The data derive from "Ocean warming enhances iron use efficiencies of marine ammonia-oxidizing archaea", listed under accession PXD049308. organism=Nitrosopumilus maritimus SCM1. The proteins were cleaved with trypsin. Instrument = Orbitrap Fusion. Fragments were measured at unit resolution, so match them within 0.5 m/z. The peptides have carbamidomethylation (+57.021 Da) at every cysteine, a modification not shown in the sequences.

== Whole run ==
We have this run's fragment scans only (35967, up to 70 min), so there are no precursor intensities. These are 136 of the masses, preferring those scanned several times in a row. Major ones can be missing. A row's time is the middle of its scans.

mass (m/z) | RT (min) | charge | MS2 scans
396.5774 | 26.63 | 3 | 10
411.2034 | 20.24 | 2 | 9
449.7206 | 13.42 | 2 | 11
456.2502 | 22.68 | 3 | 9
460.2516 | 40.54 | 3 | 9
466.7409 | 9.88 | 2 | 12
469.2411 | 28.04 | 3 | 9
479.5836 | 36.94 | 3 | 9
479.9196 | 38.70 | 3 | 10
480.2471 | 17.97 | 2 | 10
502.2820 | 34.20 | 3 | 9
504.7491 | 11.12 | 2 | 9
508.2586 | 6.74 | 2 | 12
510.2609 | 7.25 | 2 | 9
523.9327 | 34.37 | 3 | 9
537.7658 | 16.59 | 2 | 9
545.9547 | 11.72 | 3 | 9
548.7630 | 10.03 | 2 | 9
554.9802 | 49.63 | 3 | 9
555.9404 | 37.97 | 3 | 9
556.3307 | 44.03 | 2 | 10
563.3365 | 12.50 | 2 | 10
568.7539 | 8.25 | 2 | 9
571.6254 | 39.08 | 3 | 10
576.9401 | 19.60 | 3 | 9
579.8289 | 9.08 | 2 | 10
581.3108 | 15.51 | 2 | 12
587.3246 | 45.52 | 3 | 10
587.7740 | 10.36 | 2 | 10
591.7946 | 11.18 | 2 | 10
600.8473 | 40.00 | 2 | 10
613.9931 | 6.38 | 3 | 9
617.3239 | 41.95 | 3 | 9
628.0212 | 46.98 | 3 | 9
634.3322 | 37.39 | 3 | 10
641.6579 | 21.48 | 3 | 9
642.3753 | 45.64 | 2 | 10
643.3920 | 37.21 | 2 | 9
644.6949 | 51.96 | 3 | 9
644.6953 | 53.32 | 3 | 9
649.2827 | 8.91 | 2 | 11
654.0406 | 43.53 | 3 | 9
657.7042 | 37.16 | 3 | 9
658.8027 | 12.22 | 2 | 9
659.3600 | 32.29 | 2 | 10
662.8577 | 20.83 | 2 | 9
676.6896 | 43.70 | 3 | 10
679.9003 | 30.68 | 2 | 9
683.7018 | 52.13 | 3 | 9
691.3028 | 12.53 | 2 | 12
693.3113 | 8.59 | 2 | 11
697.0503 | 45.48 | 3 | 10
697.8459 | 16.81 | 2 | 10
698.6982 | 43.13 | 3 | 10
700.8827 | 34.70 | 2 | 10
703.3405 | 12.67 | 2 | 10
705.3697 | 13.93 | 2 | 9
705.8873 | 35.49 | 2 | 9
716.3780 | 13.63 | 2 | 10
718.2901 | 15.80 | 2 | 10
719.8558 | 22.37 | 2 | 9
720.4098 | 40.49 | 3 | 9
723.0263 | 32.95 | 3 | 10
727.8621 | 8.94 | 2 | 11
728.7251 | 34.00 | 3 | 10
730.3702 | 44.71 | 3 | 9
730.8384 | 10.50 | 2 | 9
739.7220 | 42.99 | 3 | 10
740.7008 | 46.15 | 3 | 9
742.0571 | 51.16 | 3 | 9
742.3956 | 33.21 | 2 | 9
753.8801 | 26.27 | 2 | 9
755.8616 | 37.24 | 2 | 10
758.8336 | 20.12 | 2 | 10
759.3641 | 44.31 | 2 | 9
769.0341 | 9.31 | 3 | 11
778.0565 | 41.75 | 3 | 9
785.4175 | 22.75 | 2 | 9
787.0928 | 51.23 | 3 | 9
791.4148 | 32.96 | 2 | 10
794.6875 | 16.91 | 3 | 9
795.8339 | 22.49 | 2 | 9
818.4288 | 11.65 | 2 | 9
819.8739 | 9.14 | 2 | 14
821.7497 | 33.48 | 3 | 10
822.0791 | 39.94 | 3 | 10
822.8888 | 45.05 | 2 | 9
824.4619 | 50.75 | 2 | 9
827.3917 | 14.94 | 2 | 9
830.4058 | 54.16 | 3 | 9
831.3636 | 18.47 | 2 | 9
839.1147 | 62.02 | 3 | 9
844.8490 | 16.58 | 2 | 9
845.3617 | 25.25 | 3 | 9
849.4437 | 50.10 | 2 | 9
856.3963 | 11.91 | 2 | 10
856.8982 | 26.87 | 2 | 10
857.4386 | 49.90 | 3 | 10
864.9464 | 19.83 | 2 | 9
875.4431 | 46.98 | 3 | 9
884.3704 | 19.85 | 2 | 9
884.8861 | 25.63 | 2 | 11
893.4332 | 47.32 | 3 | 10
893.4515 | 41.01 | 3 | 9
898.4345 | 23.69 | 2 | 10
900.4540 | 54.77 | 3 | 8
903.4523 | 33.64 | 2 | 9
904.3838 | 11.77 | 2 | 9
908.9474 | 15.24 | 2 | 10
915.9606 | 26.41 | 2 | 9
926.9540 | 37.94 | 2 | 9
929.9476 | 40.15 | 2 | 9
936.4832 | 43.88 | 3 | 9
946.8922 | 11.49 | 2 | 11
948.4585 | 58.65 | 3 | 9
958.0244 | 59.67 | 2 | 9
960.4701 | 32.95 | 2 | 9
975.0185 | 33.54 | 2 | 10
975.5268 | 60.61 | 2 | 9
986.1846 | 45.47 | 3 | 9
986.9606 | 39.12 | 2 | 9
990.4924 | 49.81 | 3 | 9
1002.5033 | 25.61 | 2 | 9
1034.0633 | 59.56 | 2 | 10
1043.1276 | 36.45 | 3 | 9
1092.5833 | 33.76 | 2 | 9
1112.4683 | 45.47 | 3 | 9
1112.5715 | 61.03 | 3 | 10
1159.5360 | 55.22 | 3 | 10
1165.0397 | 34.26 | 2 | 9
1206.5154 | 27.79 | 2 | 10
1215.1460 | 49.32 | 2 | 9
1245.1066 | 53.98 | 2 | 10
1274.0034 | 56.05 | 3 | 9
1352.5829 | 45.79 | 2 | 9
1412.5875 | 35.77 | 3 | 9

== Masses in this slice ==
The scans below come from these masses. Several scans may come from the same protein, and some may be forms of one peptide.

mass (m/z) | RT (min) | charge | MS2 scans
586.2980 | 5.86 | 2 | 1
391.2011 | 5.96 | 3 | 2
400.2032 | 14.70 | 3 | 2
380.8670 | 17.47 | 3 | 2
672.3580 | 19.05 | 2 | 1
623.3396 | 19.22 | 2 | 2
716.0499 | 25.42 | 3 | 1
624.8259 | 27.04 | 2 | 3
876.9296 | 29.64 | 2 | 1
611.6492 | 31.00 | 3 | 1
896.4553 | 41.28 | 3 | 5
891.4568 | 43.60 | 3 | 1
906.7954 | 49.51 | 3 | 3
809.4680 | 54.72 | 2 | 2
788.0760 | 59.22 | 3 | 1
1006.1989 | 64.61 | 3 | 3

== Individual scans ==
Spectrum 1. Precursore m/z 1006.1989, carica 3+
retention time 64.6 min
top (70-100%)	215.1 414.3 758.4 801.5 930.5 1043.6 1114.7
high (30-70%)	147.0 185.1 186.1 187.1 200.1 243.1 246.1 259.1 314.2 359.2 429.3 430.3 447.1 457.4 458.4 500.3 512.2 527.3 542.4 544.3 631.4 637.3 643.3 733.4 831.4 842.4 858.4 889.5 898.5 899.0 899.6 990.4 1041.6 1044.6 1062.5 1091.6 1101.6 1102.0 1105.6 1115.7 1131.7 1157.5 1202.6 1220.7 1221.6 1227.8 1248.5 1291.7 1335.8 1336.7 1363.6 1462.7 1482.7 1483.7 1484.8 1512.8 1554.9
Best hit: VLLEYGDDSVAELGEAQIAIEGLSNIAVK [good]
Protein: Thymidylate synthase complementing protein ThyX (Nmar_0698, A9A4A5)
Fragment annotation:
147.0 → y1
185.1 → a2
246.1 → y2
430.3 → y4
544.3 → y5
631.4 → y6
801.5 → y8
831.4 → b16^2
930.5 → y9
1043.6 → y10
1044.6 → y10 13C
1091.6 → b10
1114.7 → y11
1115.7 → y11 13C
1227.8 → y12
1291.7 → b12

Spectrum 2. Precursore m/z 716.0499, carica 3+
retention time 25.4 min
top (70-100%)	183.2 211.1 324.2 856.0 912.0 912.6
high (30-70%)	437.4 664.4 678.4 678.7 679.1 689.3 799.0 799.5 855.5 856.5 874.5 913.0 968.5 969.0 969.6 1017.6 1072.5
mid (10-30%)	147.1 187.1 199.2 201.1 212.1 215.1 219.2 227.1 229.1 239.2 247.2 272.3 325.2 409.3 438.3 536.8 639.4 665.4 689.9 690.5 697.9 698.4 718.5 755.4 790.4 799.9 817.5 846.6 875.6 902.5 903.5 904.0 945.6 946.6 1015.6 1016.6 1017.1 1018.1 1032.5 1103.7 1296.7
Best hit: IPLLLSDQGGLHTHPEYQK [firm]
Protein: Glycosyl transferase group 1 (Nmar_0120, A9A159)
Fragment annotation:
147.1 → y1
183.2 → a2
211.1 → b2
324.2 → b3
409.3 → a4
437.4 → b4
664.4 → y5
665.4 → y5 13C
678.7 → y18^3
697.9 → y12^2
755.4 → y13^2
799.0 → y14^2
902.5 → y7
912.0 → y16^2
968.5 → y17^2
1017.1 → y18^2

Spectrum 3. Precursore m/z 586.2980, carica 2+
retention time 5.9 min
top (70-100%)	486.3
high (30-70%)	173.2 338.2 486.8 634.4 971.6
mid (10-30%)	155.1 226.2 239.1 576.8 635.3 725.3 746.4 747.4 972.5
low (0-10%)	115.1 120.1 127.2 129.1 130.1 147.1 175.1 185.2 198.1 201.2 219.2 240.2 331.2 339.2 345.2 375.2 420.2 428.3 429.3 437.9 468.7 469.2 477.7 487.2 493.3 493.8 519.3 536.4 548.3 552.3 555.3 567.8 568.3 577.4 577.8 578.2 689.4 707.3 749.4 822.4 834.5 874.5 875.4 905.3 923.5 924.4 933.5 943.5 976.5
Best hit: TVPQGHVDYR [firm]
Protein: Thymidylate synthase complementing protein ThyX (Nmar_0698, A9A4A5)
Fragment annotation:
173.2 → a2
175.1 → y1
201.2 → b2
338.2 → y2
345.2 → y5^2
437.9 → y7^2
486.3 → y8^2
552.3 → y4
577.4 → p-H2O^2
689.4 → y5
746.4 → y6
747.4 → y6 13C
834.5 → b8
874.5 → y7
875.4 → y7 13C
971.6 → y8
972.5 → y8 13C

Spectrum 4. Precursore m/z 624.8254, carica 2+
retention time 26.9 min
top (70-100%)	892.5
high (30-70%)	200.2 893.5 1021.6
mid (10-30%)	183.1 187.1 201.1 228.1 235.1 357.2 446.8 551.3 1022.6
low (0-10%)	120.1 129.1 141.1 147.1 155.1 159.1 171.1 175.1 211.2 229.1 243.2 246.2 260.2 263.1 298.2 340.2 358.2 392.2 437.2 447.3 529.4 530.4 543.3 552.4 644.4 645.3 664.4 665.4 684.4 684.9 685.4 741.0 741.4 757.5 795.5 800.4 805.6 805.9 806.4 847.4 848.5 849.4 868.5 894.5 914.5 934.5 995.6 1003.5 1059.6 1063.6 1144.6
Best hit: NIEPMINYVR [firm]
Protein: Thymidylate synthase complementing protein ThyX (Nmar_0698, A9A4A5)
Fragment annotation:
175.1 → y1
200.2 → a2
211.2 → b2-NH3
228.1 → b2
340.2 → b3-NH3
357.2 → b3
358.2 → b3 13C
446.8 → y7^2
551.3 → y4
552.4 → y4 13C
664.4 → y5
892.5 → y7
893.5 → y7 13C
1003.5 → y8-H2O
1021.6 → y8
1022.6 → y8 13C

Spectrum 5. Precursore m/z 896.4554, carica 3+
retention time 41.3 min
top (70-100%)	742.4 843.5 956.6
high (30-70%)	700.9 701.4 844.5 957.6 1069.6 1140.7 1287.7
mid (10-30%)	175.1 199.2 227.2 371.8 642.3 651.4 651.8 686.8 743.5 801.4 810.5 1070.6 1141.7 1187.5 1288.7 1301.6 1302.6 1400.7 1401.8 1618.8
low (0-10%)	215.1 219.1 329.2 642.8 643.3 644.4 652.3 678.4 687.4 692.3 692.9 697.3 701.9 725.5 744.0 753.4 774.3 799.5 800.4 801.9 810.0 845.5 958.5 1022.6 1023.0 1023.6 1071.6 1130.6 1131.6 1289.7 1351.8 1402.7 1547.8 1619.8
Best hit: ILSDHFSNTDGNVFAIITPQQVDR [firm]
Protein: Thymidylate synthase complementing protein ThyX (Nmar_0698, A9A4A5)
Fragment annotation:
175.1 → y1
199.2 → a2
215.1 → b4^2
227.2 → b2
371.8 → y6^2
642.3 → b12-H2O^2
651.4 → b12^2
700.9 → b13^2
725.5 → y6-NH3
742.4 → y6
743.5 → y6 13C
774.3 → b14^2
810.0 → b15^2
843.5 → y7
844.5 → y7 13C
956.6 → y8
957.6 → y8 13C
1069.6 → y9
1070.6 → y9 13C
1140.7 → y10
1141.7 → y10 13C
1187.5 → b11
1287.7 → y11
1288.7 → y11 13C
1301.6 → b12
1302.6 → b12 13C
1400.7 → b13
1401.8 → b13 13C
1547.8 → b14
1618.8 → b15
1619.8 → b15 13C

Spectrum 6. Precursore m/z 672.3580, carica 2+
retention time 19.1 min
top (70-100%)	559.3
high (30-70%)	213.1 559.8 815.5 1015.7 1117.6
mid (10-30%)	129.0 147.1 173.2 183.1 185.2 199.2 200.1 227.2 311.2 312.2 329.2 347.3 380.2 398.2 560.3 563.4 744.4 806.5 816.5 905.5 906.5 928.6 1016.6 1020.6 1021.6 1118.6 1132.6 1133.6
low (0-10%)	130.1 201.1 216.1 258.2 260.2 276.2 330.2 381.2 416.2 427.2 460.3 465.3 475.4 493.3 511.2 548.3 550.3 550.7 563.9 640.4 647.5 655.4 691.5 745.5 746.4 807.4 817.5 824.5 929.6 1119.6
Best hit: ILPDVDTDQSIK [firm]
Protein: 5 10-methylenetetrahydrofolate reductase-like protein (Nmar_1266, A9A1I3)
Fragment annotation:
147.1 → y1
199.2 → a2
227.2 → b2
260.2 → y2
329.2 → y3-H2O
347.3 → y3
475.4 → y4
550.3 → y10-H2O^2
559.3 → y10^2
691.5 → y6
806.5 → y7
807.4 → y7 13C
905.5 → y8
906.5 → y8 13C
1020.6 → y9
1021.6 → y9 13C
1117.6 → y10
1118.6 → y10 13C

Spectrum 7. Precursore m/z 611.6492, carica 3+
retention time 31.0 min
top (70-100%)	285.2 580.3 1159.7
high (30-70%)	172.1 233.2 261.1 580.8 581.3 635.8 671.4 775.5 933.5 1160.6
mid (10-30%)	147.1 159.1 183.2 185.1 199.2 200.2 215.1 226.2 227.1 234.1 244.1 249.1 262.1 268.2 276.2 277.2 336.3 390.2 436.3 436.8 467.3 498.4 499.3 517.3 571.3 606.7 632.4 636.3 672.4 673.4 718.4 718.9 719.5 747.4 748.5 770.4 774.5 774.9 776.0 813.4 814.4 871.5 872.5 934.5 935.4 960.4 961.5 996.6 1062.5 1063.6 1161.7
Best hit: NGLLFEPESVDDLKEK [firm]
Protein: Glycosyl transferase group 1 (Nmar_0120, A9A159)
Fragment annotation:
147.1 → y1
172.1 → b2
268.2 → b3-NH3
276.2 → y2
285.2 → b3
467.3 → y8^2
499.3 → y4-H2O
517.3 → y4
580.3 → y10^2
632.4 → y5
635.8 → y11-H2O^2
718.4 → y12^2
747.4 → y6
748.5 → y6 13C
770.4 → b14-H2O^2
774.9 → y13^2
933.5 → y8
934.5 → y8 13C
1062.5 → y9
1159.7 → y10
1160.6 → y10 13C

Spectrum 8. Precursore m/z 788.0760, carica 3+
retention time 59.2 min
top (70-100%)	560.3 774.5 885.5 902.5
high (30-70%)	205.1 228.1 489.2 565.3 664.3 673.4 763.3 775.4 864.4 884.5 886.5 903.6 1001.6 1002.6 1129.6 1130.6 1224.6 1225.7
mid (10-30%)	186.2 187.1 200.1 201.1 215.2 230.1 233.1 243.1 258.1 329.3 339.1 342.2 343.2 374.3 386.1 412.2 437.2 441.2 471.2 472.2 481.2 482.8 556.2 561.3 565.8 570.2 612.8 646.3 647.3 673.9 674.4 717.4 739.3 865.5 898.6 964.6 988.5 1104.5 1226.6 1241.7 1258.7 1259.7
Best hit: GFMTQVVQNVEQVQTLADNLK [firm]
Protein: 5 10-methylenetetrahydrofolate reductase-like protein (Nmar_1266, A9A1I3)
Fragment annotation:
187.1 → b2-H2O
205.1 → b2
374.3 → y3
437.2 → b4
471.2 → y4-H2O
472.2 → y4-NH3
489.2 → y4
560.3 → y5
561.3 → y5 13C
565.3 → b5 or y10^2
646.3 → b6-H2O
647.3 → b6-NH3
664.3 → b6
673.4 → y6
763.3 → b7
774.5 → y7
775.4 → y7 13C
885.5 → y8-NH3
886.5 → y8-NH3 13C
902.5 → y8
903.6 → y8 13C
988.5 → b9-NH3
1001.6 → y9
1104.5 → b10
1129.6 → y10
1241.7 → y11-NH3
1258.7 → y11
1259.7 → y11 13C

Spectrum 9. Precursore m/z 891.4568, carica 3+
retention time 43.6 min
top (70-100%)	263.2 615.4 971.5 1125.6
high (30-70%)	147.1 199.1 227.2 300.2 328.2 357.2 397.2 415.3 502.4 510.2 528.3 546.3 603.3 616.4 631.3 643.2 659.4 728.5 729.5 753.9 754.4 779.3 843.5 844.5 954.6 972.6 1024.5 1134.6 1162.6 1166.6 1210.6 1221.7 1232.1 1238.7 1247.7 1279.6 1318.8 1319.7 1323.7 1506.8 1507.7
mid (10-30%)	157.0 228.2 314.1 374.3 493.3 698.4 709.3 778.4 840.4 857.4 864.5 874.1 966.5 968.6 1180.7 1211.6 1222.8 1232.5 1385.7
Best hit: IITSIMYEQSPSTSYQDILQQVK [firm]
Protein: Thymidylate synthase complementing protein ThyX (Nmar_0698, A9A4A5)
Fragment annotation:
147.1 → y1
199.1 → a2
227.2 → b2
300.2 → a3
328.2 → b3
374.3 → y3
397.2 → b4-H2O
415.3 → b4
502.4 → y4
528.3 → b5
615.4 → y5
616.4 → y5 13C
659.4 → b6
728.5 → y6
753.9 → y13^2
843.5 → y7
971.5 → y8
972.6 → y8 13C
1134.6 → y9
1166.6 → b10
1221.7 → y10
1222.8 → y10 13C
1506.8 → y13
1507.7 → y13 13C

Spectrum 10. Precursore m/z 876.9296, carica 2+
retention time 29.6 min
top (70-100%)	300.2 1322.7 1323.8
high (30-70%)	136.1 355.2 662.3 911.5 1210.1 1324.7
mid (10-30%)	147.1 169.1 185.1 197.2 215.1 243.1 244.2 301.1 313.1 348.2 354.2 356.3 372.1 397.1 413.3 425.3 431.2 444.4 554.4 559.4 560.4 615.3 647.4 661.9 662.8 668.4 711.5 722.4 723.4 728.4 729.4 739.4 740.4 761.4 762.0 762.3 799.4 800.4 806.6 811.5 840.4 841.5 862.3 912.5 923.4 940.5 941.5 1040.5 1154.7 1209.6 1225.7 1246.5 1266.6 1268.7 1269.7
Best hit: LEGMPSNLATADTFTGK [firm]
Protein: PRC-barrel domain-containing protein (Nmar_0474, A9A184)
Fragment annotation:
147.1 → y1
215.1 → a2
243.1 → b2
300.2 → b3
413.3 → b4-H2O
431.2 → b4
615.3 → b6
661.9 → y13^2
668.4 → y6
729.4 → b7
739.4 → y7
840.4 → y8
911.5 → y9
912.5 → y9 13C
1225.7 → y12
1322.7 → y13

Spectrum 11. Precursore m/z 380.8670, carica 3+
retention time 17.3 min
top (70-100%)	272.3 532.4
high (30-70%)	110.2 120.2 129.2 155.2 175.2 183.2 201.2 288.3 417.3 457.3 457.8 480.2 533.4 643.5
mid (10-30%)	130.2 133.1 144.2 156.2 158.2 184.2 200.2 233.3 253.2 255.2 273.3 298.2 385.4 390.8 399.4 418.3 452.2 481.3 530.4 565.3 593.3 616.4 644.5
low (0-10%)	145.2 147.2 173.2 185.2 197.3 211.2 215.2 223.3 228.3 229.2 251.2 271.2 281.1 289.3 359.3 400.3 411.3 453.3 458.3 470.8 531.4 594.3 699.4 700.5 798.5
Best hit: EACHLIELR [firm]
Protein: Thymidylate synthase complementing protein ThyX (Nmar_0698, A9A4A5)
Fragment annotation:
110.2 → immonium H
158.2 → y1-NH3
173.2 → a2
175.2 → y1
201.2 → b2
271.2 → y2-NH3
288.3 → y2
390.8 → y6^2
417.3 → y3
418.3 → y3 13C
470.8 → y7^2
530.4 → y4
531.4 → y4 13C
593.3 → b5-H2O
594.3 → b5-H2O 13C
643.5 → y5
644.5 → y5 13C

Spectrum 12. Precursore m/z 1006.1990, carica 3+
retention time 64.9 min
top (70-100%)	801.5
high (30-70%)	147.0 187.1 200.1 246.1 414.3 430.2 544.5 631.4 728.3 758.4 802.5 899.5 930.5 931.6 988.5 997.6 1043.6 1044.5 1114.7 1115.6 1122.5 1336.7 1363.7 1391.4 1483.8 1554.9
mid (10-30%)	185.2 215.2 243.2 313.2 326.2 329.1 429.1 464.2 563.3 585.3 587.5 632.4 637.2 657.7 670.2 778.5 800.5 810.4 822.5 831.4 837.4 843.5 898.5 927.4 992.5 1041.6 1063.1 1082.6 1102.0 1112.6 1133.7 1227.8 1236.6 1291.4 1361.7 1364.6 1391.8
Same precursor as scan 1 and at about the same time. Shared peaks include scan 1's y4, y5, y6, y8, y9, y10, y11 and y12.
Best hit: VLLEYGDDSVAELGEAQIAIEGLSNIAVK [firm]
Protein: Thymidylate synthase complementing protein ThyX (Nmar_0698, A9A4A5)
Fragment annotation:
147.0 → y1
185.2 → a2
246.1 → y2
326.2 → b3
430.2 → y4
544.5 → y5
631.4 → y6
778.5 → y15^2
801.5 → y8
802.5 → y8 13C
822.5 → b16-H2O^2
831.4 → b16^2
930.5 → y9
931.6 → y9 13C
992.5 → b9
1043.6 → y10
1044.5 → y10 13C
1114.7 → y11
1115.6 → y11 13C
1227.8 → y12
1291.4 → b12

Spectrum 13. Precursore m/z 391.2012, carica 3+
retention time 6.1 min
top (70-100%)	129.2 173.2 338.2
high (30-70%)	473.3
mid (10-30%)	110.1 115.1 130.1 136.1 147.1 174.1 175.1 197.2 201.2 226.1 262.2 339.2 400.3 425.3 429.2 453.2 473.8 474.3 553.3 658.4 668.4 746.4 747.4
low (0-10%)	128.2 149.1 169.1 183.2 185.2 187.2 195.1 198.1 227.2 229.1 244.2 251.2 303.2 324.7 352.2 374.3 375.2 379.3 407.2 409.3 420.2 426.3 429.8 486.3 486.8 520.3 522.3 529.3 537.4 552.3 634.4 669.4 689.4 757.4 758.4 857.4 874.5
Same neutral mass as scan 3, in a different charge state and at about the same time. Recurring here: scan 3's b2, y1, y2, y4, y5, y6, y7 and y8^2.
Best hit: TVPQGHVDYR [firm]
Protein: Thymidylate synthase complementing protein ThyX (Nmar_0698, A9A4A5)
Fragment annotation:
110.1 → immonium H
136.1 → immonium Y
173.2 → a2
175.1 → y1
183.2 → b2-H2O
201.2 → b2
338.2 → y2
426.3 → b4
453.2 → y3
486.3 → y8^2
552.3 → y4
689.4 → y5
746.4 → y6
747.4 → y6 13C
857.4 → y7-NH3
874.5 → y7

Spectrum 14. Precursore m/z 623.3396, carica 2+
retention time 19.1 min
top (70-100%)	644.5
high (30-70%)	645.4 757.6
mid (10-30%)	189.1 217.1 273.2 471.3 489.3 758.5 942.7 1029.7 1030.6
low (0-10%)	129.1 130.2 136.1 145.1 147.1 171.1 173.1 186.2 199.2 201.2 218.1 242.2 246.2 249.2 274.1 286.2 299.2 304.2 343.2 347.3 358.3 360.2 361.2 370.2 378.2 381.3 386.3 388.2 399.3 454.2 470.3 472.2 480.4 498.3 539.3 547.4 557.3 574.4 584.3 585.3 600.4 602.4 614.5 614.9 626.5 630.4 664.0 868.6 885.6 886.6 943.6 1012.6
Best hit: TDSGQIPSLTVK [firm]
Protein: 5 10-methylenetetrahydrofolate reductase-like protein (Nmar_1266, A9A1I3)
Fragment annotation:
129.1 → y1-H2O
147.1 → y1
189.1 → a2
199.2 → b2-H2O
217.1 → b2
246.2 → y2
286.2 → b3-H2O
304.2 → b3
343.2 → b4-H2O
347.3 → y3
361.2 → b4
471.3 → b5-H2O
489.3 → b5
547.4 → y5
574.4 → a6
584.3 → b6-H2O
602.4 → b6
626.5 → y6-H2O
644.5 → y6
645.4 → y6 13C
757.6 → y7
758.5 → y7 13C
868.6 → y8-NH3
885.6 → y8
886.6 → y8 13C
942.7 → y9
943.6 → y9 13C
1012.6 → y10-NH3
1029.7 → y10
1030.6 → y10 13C

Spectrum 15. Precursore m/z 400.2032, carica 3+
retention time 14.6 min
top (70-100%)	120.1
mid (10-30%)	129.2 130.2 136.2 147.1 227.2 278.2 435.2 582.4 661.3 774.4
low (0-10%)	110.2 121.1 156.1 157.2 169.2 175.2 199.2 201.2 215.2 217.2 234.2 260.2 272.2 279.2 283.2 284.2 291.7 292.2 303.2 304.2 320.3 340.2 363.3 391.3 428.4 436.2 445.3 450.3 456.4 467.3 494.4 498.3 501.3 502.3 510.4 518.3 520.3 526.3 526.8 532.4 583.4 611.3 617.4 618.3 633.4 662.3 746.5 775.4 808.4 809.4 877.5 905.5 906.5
Best hit: FYRDPEIMK [firm]
Protein: Thymidylate synthase complementing protein ThyX (Nmar_0698, A9A4A5)
Fragment annotation:
120.1 → immonium F
129.2 → y1-H2O
136.2 → immonium Y
147.1 → y1
260.2 → y2-H2O
278.2 → y2
291.7 → b4^2
340.2 → b5^2
391.3 → y3
467.3 → b3
520.3 → y4
526.3 → y8^2
582.4 → b4
583.4 → b4 13C
617.4 → y5
618.3 → y5 13C
661.3 → b5-H2O
662.3 → b5-H2O 13C
808.4 → b6
809.4 → b6 13C

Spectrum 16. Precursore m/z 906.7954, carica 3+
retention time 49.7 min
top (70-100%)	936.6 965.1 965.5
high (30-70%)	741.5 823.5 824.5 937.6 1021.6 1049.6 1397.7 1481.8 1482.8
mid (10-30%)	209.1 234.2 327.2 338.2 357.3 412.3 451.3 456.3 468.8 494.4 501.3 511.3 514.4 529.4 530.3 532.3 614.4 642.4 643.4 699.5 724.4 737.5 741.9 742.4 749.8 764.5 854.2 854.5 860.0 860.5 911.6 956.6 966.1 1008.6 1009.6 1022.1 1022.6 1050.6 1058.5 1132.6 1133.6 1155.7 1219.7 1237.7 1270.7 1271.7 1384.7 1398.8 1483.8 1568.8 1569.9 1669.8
Best hit: AHEITGDVLLTSPNDFTGLNEFLSK [firm]
Protein: 5 10-methylenetetrahydrofolate reductase-like protein (Nmar_1266, A9A1I3)
Fragment annotation:
209.1 → b2
234.2 → y2
338.2 → b3
412.3 → b8^2
451.3 → b4
468.8 → b9^2
494.4 → y4
724.4 → b7
737.5 → y6
741.5 → y13^2
823.5 → b8
824.5 → b8 13C
936.6 → b9
937.6 → b9 13C
1008.6 → y9
1009.6 → y9 13C
1021.6 → a10
1049.6 → b10
1050.6 → b10 13C
1132.6 → b11-H2O
1133.6 → b11-H2O 13C
1155.7 → y10
1219.7 → b12-H2O
1237.7 → b12
1270.7 → y11
1384.7 → y12
1481.8 → y13
1482.8 → y13 13C
1568.8 → y14
1569.9 → y14 13C
1669.8 → y15

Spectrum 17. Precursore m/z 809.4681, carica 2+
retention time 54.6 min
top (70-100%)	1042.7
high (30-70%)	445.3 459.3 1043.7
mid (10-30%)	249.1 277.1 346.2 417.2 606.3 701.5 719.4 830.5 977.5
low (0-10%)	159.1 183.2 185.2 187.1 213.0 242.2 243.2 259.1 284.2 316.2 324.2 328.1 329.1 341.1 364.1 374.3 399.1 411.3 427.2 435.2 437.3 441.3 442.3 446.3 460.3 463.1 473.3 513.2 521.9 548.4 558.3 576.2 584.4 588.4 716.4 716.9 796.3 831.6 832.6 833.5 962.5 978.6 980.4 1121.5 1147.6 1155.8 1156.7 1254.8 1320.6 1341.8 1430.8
Best hit: EFSVIPIILFPSQK [firm]
Protein: 5 10-methylenetetrahydrofolate reductase-like protein (Nmar_1266, A9A1I3)
Fragment annotation:
249.1 → a2
259.1 → b2-H2O
277.1 → b2
346.2 → b3-H2O
364.1 → b3
417.2 → y7^2
435.2 → a4
441.3 → y4-H2O
442.3 → y4-NH3
445.3 → b4-H2O
459.3 → y4
460.3 → y4 13C
463.1 → b4
473.3 → y8^2
521.9 → y9^2
548.4 → a5
558.3 → b5-H2O
576.2 → b5
588.4 → y5-H2O
606.3 → y5
701.5 → y6-H2O
719.4 → y6
832.6 → y7
1042.7 → y9
1043.7 → y9 13C
1155.8 → y10
1156.7 → y10 13C
1254.8 → y11
1341.8 → y12

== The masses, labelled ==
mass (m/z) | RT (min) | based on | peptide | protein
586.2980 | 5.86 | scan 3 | TVPQGHVDYR | Thymidylate synthase complementing protein ThyX (A9A4A5)
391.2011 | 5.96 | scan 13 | TVPQGHVDYR | Thymidylate synthase complementing protein ThyX (A9A4A5)
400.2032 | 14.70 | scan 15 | FYRDPEIMK | Thymidylate synthase complementing protein ThyX (A9A4A5)
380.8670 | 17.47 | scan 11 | EACHLIELR | Thymidylate synthase complementing protein ThyX (A9A4A5)
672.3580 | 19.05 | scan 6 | ILPDVDTDQSIK | 5 10-methylenetetrahydrofolate reductase-like protein (A9A1I3)
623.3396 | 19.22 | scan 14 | TDSGQIPSLTVK | 5 10-methylenetetrahydrofolate reductase-like protein (A9A1I3)
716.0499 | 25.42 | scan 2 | IPLLLSDQGGLHTHPEYQK | Glycosyl transferase group 1 (A9A159)
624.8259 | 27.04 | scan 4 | NIEPMINYVR | Thymidylate synthase complementing protein ThyX (A9A4A5)
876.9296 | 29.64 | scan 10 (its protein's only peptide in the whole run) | LEGMPSNLATADTFTGK | PRC-barrel domain-containing protein (A9A184) (rests on one peptide)
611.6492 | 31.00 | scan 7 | NGLLFEPESVDDLKEK | Glycosyl transferase group 1 (A9A159)
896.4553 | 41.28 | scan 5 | ILSDHFSNTDGNVFAIITPQQVDR | Thymidylate synthase complementing protein ThyX (A9A4A5)
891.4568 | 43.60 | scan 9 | IITSIMYEQSPSTSYQDILQQVK | Thymidylate synthase complementing protein ThyX (A9A4A5)
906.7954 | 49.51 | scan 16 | AHEITGDVLLTSPNDFTGLNEFLSK | 5 10-methylenetetrahydrofolate reductase-like protein (A9A1I3)
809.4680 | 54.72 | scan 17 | EFSVIPIILFPSQK | 5 10-methylenetetrahydrofolate reductase-like protein (A9A1I3)
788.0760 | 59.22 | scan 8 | GFMTQVVQNVEQVQTLADNLK | 5 10-methylenetetrahydrofolate reductase-like protein (A9A1I3)
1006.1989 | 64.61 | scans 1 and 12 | VLLEYGDDSVAELGEAQIAIEGLSNIAVK | Thymidylate synthase complementing protein ThyX (A9A4A5)

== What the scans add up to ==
- Scans 1, 3, 4, 5, 9, 11, 12, 13 and 15: 7 peptides of Thymidylate synthase complementing protein ThyX (Nmar_0698, A9A4A5). These scans cover residues 18-41, 77-105, 136-144, 165-174, 333-355 and 479-497 of its 545 residues.
- Scans 2 and 7: 2 peptides of Glycosyl transferase group 1 (Nmar_0120, A9A159). These scans cover residues 119-137 and 331-346 of its 393 residues.
- Scans 6, 8, 14, 16 and 17: 5 peptides of 5 10-methylenetetrahydrofolate reductase-like protein (Nmar_1266, A9A1I3). These scans cover residues 12-23, 111-122, 158-192 and 218-242 of its 245 residues.